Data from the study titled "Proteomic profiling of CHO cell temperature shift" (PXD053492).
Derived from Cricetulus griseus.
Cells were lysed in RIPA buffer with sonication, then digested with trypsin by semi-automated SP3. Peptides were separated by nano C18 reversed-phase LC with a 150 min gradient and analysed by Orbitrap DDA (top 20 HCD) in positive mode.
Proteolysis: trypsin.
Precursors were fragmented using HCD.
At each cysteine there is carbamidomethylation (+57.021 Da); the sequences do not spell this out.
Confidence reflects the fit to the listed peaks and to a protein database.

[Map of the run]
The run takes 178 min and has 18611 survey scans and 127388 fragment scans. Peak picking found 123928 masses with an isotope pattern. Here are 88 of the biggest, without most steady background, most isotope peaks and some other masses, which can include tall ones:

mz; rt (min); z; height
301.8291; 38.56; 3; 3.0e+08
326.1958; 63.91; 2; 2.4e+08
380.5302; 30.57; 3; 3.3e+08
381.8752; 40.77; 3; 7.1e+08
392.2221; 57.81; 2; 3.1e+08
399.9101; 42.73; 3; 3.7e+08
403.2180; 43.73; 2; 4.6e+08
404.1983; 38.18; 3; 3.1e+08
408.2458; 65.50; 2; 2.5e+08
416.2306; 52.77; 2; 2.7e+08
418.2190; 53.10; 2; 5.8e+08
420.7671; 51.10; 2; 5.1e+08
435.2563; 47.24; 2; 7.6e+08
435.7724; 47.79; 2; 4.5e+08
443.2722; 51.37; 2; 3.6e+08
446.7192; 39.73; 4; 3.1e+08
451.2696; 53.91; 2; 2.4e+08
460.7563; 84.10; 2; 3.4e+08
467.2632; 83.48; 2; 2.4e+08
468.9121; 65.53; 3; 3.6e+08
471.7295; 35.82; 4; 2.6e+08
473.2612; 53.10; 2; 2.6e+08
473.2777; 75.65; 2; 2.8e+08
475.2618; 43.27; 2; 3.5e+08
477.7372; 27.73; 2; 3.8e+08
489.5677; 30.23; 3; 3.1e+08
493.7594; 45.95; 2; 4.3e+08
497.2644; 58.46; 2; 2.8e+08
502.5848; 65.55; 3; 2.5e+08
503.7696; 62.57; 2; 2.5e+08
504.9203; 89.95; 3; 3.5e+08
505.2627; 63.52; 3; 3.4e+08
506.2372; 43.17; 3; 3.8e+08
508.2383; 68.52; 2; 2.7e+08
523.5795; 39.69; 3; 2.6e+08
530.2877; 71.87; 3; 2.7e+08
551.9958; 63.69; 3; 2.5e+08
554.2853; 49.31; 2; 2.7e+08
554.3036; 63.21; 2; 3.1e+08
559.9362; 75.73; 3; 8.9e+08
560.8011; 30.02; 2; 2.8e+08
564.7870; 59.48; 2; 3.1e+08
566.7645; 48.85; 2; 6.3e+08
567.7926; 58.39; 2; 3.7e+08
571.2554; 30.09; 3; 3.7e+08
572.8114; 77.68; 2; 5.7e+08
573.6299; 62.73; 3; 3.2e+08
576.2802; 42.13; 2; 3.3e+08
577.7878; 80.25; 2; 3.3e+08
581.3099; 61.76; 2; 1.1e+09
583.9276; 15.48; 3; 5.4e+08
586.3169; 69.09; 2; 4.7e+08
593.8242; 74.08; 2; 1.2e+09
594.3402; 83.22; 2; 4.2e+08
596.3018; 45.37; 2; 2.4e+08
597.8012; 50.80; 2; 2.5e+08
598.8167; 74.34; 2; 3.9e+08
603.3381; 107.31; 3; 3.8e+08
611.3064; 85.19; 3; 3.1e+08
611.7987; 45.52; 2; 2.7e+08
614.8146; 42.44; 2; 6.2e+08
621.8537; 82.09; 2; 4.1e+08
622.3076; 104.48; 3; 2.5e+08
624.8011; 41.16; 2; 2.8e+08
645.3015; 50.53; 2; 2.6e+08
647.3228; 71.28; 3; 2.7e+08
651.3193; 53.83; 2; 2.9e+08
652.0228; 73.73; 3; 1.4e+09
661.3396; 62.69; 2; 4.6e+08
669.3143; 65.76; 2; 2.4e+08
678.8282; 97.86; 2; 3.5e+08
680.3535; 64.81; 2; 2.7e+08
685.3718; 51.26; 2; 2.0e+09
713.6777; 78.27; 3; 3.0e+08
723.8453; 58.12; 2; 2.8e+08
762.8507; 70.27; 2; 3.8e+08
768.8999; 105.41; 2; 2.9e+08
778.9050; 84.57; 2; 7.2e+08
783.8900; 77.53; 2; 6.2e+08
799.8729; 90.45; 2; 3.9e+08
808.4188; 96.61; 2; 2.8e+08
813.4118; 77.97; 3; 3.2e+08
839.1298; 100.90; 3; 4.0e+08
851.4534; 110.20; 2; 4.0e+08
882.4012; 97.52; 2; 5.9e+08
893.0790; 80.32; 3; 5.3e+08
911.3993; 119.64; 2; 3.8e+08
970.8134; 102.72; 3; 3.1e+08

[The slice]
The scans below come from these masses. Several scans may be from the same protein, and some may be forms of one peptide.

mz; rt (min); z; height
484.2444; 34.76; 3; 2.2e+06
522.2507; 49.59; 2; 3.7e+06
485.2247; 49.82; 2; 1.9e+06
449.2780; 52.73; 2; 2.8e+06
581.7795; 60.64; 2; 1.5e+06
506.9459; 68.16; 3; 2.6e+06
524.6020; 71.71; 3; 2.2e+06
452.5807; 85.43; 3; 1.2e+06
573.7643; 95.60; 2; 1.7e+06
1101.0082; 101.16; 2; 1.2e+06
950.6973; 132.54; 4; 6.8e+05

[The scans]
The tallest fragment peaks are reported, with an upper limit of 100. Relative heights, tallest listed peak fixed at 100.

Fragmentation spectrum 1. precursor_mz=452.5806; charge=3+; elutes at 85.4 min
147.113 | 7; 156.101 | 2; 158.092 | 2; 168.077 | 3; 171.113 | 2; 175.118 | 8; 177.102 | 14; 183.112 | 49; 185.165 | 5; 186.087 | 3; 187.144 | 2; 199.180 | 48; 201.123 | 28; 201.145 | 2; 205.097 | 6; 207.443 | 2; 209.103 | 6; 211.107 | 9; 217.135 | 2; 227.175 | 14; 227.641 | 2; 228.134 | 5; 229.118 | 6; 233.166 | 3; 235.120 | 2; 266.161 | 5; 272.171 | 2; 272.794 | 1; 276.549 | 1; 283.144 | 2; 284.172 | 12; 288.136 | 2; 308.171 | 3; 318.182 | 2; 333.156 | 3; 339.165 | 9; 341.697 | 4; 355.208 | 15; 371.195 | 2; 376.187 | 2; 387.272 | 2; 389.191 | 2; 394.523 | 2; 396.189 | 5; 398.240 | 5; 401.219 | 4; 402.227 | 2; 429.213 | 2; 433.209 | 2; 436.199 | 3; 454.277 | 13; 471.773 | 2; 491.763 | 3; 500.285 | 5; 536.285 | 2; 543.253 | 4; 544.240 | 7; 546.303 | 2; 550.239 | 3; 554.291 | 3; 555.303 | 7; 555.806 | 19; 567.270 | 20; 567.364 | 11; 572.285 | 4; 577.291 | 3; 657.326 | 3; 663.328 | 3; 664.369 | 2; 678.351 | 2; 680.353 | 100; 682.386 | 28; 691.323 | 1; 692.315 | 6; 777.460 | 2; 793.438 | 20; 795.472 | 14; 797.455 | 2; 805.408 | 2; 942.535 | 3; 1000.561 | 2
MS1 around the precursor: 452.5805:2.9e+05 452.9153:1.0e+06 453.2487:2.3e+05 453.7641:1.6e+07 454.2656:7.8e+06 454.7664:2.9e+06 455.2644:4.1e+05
Hits:
1. EVQGFLDLVAHK	almost certain, 99%
Labelled peaks:
682.386,y6
201.123,a2
555.806,y10-NH3++
355.208,y3
795.472,y7
454.277,y4
284.172,y2
567.364,y5
339.165,b3-H2O
211.107,b2-H2O
544.240,b5-NH3
147.113,y1
555.303,y10-H2O++
229.118,b2
398.240,y7++
500.285,y9++
266.161,y2-H2O
396.189,b4-H2O
341.697,y6++
543.253,b5-H2O
333.156,int. QGF
942.535,y8
308.171,int. VAH
657.326,b6-NH3
471.773,y8++
227.641,y4++
777.460,y7-H2O
433.209,int. GFLD
376.187,int. FLD
664.369,y6-H2O
318.182,int. GFL

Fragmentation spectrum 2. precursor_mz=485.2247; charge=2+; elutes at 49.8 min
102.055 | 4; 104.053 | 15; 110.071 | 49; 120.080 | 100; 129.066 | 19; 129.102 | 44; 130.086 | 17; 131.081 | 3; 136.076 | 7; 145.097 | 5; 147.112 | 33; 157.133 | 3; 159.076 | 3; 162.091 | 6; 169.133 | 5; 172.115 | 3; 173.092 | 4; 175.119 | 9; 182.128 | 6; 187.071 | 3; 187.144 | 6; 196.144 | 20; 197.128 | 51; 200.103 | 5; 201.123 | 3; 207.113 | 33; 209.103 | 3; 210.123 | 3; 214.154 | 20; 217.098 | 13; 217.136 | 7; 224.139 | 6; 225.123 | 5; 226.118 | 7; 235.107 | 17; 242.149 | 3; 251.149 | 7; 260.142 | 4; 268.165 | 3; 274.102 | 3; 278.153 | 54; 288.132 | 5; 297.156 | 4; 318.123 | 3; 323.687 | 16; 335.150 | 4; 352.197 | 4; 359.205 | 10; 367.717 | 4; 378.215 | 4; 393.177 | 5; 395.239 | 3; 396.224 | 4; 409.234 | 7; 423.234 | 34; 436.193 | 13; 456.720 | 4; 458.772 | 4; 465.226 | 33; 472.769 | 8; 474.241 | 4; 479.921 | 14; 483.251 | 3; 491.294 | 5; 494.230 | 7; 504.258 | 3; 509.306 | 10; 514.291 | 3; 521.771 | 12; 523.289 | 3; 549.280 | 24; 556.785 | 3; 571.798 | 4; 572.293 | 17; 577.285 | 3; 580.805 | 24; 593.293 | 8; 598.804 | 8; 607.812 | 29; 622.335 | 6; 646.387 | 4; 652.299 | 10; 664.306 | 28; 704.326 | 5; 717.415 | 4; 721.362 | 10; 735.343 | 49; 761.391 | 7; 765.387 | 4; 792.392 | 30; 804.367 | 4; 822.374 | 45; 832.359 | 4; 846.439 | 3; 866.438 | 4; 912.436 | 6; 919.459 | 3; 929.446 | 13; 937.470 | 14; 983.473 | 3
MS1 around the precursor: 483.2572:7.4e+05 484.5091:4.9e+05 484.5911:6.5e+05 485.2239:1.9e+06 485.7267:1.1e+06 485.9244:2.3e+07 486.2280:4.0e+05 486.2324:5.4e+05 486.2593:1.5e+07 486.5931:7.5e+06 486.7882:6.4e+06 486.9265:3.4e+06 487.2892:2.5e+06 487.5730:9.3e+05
Hits:
1. FSADLTCR	almost certain, 99%
Labelled peaks:
120.080,imm. F
735.343,y6
822.374,y7
207.113,a2
664.306,y5
549.280,y4
235.107,b2
217.098,b2-H2O
436.193,y3
175.119,y1
288.132,b3-H2O
335.150,y2
804.367,y7-H2O
274.102,int. SAD
318.123,y2-NH3
Probable second peptide in the scan: QIATLHAQVTDMK, 3+, precursor 485.92. Ions: y1 147.112, b2 242.149, y2 278.153, y3 393.177, y4 494.230, y5 593.293, y7 792.392, y8 929.446

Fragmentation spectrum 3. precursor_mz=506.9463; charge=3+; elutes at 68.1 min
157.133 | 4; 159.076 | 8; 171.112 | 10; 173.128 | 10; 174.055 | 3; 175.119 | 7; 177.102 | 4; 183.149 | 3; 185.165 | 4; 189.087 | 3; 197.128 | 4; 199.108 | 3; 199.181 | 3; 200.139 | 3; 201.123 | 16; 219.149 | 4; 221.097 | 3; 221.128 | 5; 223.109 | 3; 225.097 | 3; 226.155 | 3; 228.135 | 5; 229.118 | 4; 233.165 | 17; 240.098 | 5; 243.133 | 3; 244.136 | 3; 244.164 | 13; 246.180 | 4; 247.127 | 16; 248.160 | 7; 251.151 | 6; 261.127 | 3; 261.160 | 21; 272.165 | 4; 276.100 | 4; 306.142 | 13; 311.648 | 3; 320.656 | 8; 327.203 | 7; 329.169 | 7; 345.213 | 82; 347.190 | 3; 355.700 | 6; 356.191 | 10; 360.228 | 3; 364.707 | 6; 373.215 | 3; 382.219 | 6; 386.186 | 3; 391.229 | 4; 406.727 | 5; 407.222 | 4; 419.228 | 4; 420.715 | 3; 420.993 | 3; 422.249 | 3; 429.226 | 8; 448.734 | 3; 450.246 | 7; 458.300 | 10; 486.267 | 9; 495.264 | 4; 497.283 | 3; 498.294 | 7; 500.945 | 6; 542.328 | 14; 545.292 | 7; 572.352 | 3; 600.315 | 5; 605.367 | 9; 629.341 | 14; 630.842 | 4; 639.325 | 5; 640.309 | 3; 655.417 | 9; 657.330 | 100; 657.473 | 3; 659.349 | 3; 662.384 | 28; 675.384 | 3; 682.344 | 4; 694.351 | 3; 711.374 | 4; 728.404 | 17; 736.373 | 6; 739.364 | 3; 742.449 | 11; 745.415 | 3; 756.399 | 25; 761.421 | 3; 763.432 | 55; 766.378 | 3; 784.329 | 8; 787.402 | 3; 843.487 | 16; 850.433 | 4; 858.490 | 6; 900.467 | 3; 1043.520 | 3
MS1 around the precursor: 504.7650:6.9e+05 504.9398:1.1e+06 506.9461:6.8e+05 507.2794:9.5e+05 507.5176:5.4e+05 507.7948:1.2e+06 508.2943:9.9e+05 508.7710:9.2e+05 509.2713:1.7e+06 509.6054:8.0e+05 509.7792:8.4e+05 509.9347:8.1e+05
Hits:
1. TRLDNGVTGFIPTK	almost certain, 99%
Labelled peaks:
657.330,b6
345.213,y3
763.432,y7
662.384,y6
756.399,b7
261.160,int. FI
233.165,int. FI-CO
728.404,a7
201.123,int. VT
306.142,int. TGF
171.112,int. PT-CO
458.300,y4
173.128,int. VT-CO
605.367,y5
486.267,b4
429.226,b8++
320.656,b6-NH3++
159.076,int. TG
248.160,y2
329.169,b6++
327.203,y3-H2O
382.219,y7++
500.945,prec-H2O+++
600.315,b5
639.325,b6-H2O
229.118,int. LD
419.228,int. TGFI
199.108,int. PT
448.734,b9-H2O++
373.215,y7-H2O++
1043.520,b10-H2O
640.309,b6-NH3
420.715,b8-NH3++
739.364,b7-NH3
745.415,y7-H2O

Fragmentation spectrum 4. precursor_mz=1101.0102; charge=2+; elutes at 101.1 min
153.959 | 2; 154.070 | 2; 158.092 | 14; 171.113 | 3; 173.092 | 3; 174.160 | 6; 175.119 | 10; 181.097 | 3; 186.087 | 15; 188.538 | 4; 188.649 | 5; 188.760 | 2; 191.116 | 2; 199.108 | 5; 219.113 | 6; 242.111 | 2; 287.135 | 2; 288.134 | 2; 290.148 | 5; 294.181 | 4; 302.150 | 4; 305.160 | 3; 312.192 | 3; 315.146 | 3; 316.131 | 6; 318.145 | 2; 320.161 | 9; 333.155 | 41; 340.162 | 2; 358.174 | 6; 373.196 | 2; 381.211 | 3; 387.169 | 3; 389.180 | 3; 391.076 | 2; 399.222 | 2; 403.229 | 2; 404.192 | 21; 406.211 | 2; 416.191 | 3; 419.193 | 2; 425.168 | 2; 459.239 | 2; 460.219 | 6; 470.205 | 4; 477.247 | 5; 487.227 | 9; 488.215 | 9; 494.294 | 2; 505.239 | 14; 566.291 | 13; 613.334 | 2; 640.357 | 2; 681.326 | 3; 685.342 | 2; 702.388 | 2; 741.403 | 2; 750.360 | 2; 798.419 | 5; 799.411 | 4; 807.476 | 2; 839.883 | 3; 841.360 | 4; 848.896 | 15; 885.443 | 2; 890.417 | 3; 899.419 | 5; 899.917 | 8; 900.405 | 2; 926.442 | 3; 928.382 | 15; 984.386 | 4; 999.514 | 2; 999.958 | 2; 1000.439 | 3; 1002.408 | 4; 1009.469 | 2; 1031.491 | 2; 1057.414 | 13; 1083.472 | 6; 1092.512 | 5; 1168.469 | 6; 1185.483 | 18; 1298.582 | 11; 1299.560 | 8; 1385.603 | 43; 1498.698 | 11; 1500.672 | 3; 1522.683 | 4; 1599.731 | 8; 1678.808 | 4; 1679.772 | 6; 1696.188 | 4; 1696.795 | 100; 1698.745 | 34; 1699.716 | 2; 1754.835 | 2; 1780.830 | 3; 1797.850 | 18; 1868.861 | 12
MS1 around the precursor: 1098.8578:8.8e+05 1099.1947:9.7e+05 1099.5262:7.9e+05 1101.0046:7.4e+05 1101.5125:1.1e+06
Hits:
1. NAFATPTISLQESCDYLDR	almost certain, 99%
Labelled peaks:
1696.795,y14
1385.603,y11
333.155,b3
404.192,b4
1185.483,y9
1797.850,y15
928.382,y7
848.896,y14++
186.087,b2
505.239,b5
158.092,a2
566.291,y4
1057.414,y8
1868.861,y16
1298.582,y10
1498.698,y12
175.119,y1
488.215,b5-NH3
320.161,int. FAT
487.227,b5-H2O
1599.731,y13
899.917,y15++ iso1
1168.469,y9-NH3
1679.772,y14-NH3
316.131,b3-NH3
219.113,int. AF
1092.512,prec-NH3++
290.148,y2
477.247,a5
899.419,y15++
199.108,int. TP
798.419,b8-H2O
302.150,int. FAT-H2O
841.360,y6
294.181,int. PTI-H2O
315.146,b3-H2O
890.417,y15-H2O++
305.160,a3
387.169,b4-NH3
1780.830,y15-NH3
171.113,int. TP-CO
839.883,y14-H2O++
681.326,y5
173.092,int. AT
181.097,int. TP-H2O
312.192,int. PTI
885.443,b9-H2O
999.958,y17-NH3++
191.116,int. AF-CO
403.229,y3
399.222,int. PTIS
999.514,b10-NH3

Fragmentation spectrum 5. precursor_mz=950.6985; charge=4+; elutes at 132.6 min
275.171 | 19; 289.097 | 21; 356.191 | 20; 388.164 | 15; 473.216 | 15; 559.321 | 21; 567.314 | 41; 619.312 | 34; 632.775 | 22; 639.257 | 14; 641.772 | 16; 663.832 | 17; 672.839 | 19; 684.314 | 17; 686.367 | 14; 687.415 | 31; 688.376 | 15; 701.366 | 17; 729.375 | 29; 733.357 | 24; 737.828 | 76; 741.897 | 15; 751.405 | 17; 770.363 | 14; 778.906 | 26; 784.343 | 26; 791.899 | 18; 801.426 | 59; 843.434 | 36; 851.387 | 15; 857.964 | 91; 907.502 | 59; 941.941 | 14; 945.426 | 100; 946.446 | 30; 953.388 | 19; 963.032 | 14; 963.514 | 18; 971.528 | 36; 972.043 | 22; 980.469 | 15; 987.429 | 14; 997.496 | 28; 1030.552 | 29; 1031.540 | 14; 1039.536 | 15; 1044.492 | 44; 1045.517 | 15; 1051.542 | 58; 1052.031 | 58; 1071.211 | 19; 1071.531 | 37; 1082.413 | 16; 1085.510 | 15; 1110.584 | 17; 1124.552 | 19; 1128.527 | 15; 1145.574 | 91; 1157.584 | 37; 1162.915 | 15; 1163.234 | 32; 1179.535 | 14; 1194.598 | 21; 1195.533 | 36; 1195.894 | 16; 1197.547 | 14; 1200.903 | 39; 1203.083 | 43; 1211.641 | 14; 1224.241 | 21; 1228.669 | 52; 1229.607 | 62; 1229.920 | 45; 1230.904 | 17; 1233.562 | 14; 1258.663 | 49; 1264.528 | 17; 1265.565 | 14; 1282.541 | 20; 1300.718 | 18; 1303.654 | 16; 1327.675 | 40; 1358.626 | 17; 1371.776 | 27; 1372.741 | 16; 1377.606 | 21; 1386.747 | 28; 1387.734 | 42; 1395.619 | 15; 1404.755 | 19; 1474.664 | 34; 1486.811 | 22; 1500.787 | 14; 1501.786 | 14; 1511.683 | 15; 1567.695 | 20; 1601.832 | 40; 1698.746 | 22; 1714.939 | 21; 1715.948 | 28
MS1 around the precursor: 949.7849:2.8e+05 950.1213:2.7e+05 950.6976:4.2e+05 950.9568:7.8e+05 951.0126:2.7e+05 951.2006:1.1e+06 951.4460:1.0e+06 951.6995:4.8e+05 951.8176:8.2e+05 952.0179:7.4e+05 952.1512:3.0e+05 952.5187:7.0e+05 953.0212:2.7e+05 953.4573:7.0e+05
Hits:
1. ISNDCPEHLESIDGMCQVLTELIDDEVKNGIQK	almost certain, 99%
Labelled peaks:
857.964,y15++
1145.574,y10
801.426,y14++
907.502,y16++
1051.542,y18++
1258.663,y11
1203.083,y21++
1601.832,y14
971.528,y17++
687.415,y6
946.446,prec-NH3++++
1030.552,y9
1715.948,y15 iso1
784.343,b14++
632.775,b11-H2O++
1714.939,y15
559.321,y5
1377.606,b12-H2O
1282.541,b11
275.171,y2
953.388,b8
701.366,y18+++
1264.528,b11-H2O
641.772,b11++
741.897,y13-H2O++
388.164,int. CQV
1395.619,b12
1501.786,y13 iso1
1500.787,y13
686.367,y12++
Probable second peptide in the scan: NIQVDEANLLTWQGLIVPDNPPYDK, 3+, precursor 951.48. Ions: b3 356.191, y5 619.312, y6 733.357, b7 770.363, y8 945.426, b9 997.496, y9 1044.492, b10 1110.584, y10 1157.584

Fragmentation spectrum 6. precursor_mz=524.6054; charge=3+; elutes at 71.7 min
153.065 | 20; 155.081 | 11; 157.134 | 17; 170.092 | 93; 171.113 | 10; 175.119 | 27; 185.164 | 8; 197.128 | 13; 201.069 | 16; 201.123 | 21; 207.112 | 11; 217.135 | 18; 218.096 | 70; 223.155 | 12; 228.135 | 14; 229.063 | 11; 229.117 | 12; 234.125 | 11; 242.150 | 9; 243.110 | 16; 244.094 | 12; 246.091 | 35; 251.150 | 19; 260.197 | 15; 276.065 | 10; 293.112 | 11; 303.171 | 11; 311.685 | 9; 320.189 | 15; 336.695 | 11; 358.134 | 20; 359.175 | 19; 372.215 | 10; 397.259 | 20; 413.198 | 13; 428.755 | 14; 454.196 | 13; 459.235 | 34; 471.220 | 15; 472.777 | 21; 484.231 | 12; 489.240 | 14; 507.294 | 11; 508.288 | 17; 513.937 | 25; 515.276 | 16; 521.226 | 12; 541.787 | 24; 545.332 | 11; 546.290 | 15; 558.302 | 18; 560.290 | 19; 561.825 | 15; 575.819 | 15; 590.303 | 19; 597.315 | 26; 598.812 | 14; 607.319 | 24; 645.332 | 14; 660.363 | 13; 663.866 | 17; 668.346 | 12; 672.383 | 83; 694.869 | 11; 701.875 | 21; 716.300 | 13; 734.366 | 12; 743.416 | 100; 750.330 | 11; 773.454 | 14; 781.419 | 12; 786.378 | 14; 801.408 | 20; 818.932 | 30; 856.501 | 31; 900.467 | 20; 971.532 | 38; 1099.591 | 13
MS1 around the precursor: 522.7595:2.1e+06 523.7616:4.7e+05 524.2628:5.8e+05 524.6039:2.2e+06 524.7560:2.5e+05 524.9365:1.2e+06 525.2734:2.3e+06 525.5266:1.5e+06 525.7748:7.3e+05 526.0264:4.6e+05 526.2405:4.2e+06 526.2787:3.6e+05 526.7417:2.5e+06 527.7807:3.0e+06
Hits:
1. NMLNQDLAFQHIK	almost certain, 99%
Labelled peaks:
743.416,y6
672.383,y5
218.096,a2
971.532,y8
246.091,b2
856.501,y7
541.787,y9-NH3++
607.319,y10++
397.259,y3
358.134,int. NQD
359.175,b3
508.288,y4-NH3
663.866,y11++
260.197,y2
471.220,int. LNQD
598.812,y10-NH3++
428.755,y7++
716.300,b6
1099.591,y9
484.231,int. AFQH
229.063,b2-NH3
336.695,y5++
372.215,y6++

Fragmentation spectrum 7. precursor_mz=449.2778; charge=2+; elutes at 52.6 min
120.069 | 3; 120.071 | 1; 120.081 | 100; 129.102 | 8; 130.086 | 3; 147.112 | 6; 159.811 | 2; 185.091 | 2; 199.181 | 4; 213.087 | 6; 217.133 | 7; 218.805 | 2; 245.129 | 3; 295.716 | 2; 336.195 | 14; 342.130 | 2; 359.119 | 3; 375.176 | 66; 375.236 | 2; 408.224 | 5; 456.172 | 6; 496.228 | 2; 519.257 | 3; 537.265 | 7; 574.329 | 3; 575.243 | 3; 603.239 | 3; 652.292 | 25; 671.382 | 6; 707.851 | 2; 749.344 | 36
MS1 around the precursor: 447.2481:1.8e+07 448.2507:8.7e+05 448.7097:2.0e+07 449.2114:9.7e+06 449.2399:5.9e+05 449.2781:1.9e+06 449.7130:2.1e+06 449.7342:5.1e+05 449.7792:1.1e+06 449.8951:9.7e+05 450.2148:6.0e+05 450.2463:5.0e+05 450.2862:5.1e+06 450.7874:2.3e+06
Hits: no reliable match

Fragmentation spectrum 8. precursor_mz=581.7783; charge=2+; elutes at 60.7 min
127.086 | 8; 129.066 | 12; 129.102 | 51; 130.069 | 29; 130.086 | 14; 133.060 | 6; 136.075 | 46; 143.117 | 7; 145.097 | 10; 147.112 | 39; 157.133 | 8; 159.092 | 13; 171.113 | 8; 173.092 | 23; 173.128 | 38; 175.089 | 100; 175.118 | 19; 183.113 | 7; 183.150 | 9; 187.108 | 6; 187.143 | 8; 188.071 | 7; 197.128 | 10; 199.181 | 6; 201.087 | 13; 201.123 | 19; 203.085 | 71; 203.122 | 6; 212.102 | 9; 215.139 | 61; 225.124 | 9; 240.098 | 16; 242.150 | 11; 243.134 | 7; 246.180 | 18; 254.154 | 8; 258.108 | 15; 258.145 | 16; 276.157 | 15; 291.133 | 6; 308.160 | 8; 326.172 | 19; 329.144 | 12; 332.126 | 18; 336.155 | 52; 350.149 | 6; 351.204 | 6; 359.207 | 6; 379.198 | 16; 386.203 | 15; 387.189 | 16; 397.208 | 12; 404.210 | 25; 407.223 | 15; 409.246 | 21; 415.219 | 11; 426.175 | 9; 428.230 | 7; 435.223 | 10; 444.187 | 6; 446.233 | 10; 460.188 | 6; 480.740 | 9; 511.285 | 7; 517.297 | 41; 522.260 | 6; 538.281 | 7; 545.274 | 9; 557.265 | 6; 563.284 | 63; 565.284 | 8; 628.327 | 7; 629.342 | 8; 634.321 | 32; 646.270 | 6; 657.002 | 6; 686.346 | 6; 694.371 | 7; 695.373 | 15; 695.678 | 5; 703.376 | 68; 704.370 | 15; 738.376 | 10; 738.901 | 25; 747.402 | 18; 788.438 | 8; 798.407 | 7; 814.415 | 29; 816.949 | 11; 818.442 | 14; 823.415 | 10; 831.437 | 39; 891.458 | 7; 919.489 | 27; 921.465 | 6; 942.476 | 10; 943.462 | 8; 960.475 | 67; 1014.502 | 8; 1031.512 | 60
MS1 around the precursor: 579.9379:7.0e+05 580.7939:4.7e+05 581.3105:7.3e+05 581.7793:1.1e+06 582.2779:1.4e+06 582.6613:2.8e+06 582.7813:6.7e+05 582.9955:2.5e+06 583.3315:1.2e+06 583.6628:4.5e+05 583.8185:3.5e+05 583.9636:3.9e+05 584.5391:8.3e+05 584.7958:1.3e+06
Hits:
1. MAEQWLQEK	almost certain, 99%
Labelled peaks:
175.089,a2
203.085,b2
703.376,y5
960.475,y7
1031.512,y8
129.102,y1-H2O
517.297,y4
147.112,y1
831.437,y6
404.210,y3
332.126,b3
258.145,y2-H2O
387.189,y3-NH3
276.157,y2
386.203,y3-H2O
130.086,y1-NH3
159.092,imm. W
329.144,int. AEQ
480.740,y7++
426.175,int. EQW-H2O
428.230,int. QWL
646.270,b5
686.346,y5-NH3
444.187,int. EQW
460.188,b4

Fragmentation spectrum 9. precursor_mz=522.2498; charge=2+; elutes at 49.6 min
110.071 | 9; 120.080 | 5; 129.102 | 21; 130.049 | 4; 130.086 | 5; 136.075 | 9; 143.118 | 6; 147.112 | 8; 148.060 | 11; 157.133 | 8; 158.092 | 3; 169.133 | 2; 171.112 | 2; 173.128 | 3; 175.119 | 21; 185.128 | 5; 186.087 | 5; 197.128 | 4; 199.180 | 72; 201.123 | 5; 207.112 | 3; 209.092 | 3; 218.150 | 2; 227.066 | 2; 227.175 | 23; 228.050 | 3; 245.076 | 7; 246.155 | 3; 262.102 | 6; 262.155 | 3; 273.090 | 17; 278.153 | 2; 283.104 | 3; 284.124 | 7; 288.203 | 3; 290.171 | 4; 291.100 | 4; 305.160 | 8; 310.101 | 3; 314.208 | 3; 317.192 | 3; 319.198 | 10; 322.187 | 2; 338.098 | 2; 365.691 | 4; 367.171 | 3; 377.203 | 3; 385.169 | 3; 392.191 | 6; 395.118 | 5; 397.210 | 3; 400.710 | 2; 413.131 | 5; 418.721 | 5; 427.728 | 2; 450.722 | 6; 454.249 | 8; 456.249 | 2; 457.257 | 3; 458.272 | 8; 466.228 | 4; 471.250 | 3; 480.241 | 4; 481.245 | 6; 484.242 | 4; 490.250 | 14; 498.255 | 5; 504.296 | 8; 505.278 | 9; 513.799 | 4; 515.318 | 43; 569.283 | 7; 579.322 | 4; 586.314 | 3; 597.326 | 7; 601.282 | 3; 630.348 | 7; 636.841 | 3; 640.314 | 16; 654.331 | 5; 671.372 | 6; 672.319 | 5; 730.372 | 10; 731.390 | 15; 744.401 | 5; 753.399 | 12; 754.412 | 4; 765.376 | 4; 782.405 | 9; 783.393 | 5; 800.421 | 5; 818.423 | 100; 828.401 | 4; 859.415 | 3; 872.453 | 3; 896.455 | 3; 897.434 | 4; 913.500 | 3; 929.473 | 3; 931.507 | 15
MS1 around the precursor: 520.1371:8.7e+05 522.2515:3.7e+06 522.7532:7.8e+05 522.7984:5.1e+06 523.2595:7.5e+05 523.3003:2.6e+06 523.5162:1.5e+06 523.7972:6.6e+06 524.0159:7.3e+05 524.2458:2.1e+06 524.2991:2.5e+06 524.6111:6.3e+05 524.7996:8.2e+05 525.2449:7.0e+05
Hits:
1. LPGETVGQNE	highly likely, 90%
Labelled peaks:
148.060,y1
782.405,b8
245.076,y2-NH3
597.326,b6
262.102,y2
498.255,b5
579.322,b6-H2O
754.412,a8
480.241,b5-H2O
765.376,b8-NH3
130.049,y1-H2O
397.210,b4
896.455,b9
Probable second peptide in the scan: LLSTDPVTAK, 2+, precursor 522.80. Ions: y1 147.112, y2 218.150, b2 227.175, b3 314.208, y3 319.198, y5 515.318, y6 630.348, y7 731.390, y8 818.423, y9 931.507

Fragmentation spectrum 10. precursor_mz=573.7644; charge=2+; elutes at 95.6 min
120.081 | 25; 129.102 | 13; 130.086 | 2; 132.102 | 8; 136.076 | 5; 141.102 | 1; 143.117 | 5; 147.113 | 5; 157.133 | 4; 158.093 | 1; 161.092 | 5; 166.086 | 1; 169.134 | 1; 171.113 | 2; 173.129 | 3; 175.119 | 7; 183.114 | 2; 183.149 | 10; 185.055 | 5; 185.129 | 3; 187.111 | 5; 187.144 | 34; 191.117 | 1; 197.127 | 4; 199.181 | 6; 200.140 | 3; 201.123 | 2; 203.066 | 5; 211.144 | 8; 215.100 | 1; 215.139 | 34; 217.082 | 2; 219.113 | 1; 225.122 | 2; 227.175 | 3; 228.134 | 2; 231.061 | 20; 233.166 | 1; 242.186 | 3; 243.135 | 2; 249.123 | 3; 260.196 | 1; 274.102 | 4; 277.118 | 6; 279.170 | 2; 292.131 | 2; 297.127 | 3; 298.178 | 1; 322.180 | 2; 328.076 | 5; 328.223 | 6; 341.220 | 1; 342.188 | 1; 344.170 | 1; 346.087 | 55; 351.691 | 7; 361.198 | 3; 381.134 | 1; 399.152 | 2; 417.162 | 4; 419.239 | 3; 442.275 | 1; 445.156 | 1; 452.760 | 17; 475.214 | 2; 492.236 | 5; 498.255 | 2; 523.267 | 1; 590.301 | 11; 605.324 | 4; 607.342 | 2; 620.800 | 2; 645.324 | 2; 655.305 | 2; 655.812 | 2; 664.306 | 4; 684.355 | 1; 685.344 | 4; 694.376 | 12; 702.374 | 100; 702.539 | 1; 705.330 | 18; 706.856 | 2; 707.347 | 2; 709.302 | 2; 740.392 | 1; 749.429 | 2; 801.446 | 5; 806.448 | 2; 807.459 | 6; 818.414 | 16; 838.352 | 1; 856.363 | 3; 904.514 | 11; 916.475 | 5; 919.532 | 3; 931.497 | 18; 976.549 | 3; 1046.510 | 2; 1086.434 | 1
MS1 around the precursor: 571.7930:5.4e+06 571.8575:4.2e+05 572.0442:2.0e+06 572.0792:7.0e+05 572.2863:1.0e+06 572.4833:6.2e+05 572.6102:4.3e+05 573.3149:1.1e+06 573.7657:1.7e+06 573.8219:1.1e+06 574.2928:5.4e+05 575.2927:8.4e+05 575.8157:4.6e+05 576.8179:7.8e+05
Hits:
1. DDDVPLMWR	almost certain, 99%
Labelled peaks:
702.374,y5
346.087,b3
231.061,b2
175.119,y1
351.691,y5++
916.475,y7
328.076,b3-H2O
492.236,y3
203.066,a2
801.446,y6
417.162,a4
605.324,y4
685.344,y5-NH3
361.198,y2
475.214,y3-NH3
344.170,y2-NH3
445.156,b4
158.093,y1-NH3
Probable second peptide in the scan: TLLLDGNPFR, 2+, precursor 573.32. Ions: b2 215.139, b3 328.223, y3 419.239, y5 590.301, y6 705.330, y7 818.414, y8 931.497

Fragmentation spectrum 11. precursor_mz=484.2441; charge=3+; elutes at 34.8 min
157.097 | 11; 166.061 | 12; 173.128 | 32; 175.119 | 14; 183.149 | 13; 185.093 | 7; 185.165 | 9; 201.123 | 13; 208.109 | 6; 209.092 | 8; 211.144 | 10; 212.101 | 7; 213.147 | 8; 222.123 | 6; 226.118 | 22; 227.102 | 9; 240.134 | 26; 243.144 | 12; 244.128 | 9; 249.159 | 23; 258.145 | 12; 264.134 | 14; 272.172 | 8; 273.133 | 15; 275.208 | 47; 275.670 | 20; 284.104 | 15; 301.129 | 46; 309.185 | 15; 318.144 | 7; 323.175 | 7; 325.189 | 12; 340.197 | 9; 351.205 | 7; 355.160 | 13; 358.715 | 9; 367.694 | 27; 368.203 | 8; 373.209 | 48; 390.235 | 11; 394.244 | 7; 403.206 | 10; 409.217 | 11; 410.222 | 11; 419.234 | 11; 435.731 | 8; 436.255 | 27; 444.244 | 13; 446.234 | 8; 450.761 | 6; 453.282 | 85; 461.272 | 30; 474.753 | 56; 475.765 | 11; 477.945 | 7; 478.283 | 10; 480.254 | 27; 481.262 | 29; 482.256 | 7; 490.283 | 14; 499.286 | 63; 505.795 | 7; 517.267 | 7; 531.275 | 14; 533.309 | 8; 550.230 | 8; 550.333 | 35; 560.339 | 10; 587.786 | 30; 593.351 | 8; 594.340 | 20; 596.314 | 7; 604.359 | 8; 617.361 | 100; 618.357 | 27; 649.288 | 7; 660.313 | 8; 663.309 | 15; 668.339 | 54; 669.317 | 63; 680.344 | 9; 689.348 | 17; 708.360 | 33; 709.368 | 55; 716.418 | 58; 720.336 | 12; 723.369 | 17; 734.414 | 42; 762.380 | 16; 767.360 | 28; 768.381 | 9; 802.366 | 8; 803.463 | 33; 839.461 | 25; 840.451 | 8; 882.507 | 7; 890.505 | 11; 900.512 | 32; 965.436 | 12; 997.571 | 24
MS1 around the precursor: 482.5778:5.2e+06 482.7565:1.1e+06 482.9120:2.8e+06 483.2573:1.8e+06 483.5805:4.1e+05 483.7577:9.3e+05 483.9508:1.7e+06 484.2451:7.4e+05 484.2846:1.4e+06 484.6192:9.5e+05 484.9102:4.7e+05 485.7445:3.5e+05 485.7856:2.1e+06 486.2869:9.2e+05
Hits:
1. LYDRDVASSAPEK	highly likely, 90%
Labelled peaks:
669.317,y12++
373.209,y3
587.786,y11++
249.159,a2
689.348,y7
762.380,b6
663.309,b5
531.275,y5
444.244,y4
258.145,y2-H2O
660.313,y12-H2O++
Probable second peptide in the scan: KNPLPPSVGVADKK, 3+, precursor 483.95. Ions: b2 243.144, y2 275.208, b3 340.197, y3 390.235, b4 453.282, y4 461.272, b5 550.333, y5 560.339, y6 617.361, b7 734.414, y8 803.463, b9 890.505, y9 900.512, y10 997.571

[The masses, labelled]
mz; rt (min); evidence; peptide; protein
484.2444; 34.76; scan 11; LYDRDVASSAPEK; Polymerase delta-interacting protein 2 (G3GTP7)
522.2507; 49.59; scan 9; LPGETVGQNE; Lyplal1
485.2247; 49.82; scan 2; FSADLTCR; Supt6h
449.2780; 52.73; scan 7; no label; -
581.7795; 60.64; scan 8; MAEQWLQEK; Supt6h
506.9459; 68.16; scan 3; TRLDNGVTGFIPTK; Supt6h
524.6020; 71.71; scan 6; NMLNQDLAFQHIK; Lyplal1
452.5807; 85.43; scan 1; EVQGFLDLVAHK; Mrpl16
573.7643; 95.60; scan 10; DDDVPLMWR; Bifunctional 3'-phosphoadenosine 5'-phosphosulfate synthase 1 (A0A8C2MWZ9)
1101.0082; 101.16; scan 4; NAFATPTISLQESCDYLDR; Supt6h
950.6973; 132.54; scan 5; ISNDCPEHLESIDGMCQVLTELIDDEVKNGIQK; Lyplal1

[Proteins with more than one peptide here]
- Scans 2, 3, 4 and 8: 4 peptides of Transcription elongation factor SPT6 (Supt6h, G3IGH6). These scans cover residues 322-340, 1229-1242, 1274-1281 and 1676-1684 of its 1725 residues.
- Scans 5, 6 and 9: 3 peptides of Lysophospholipase-like protein 1 (Lyplal1, A0A8C2QJB4). These scans cover residues 44-56, 84-116 and 230-239 of its 239 residues.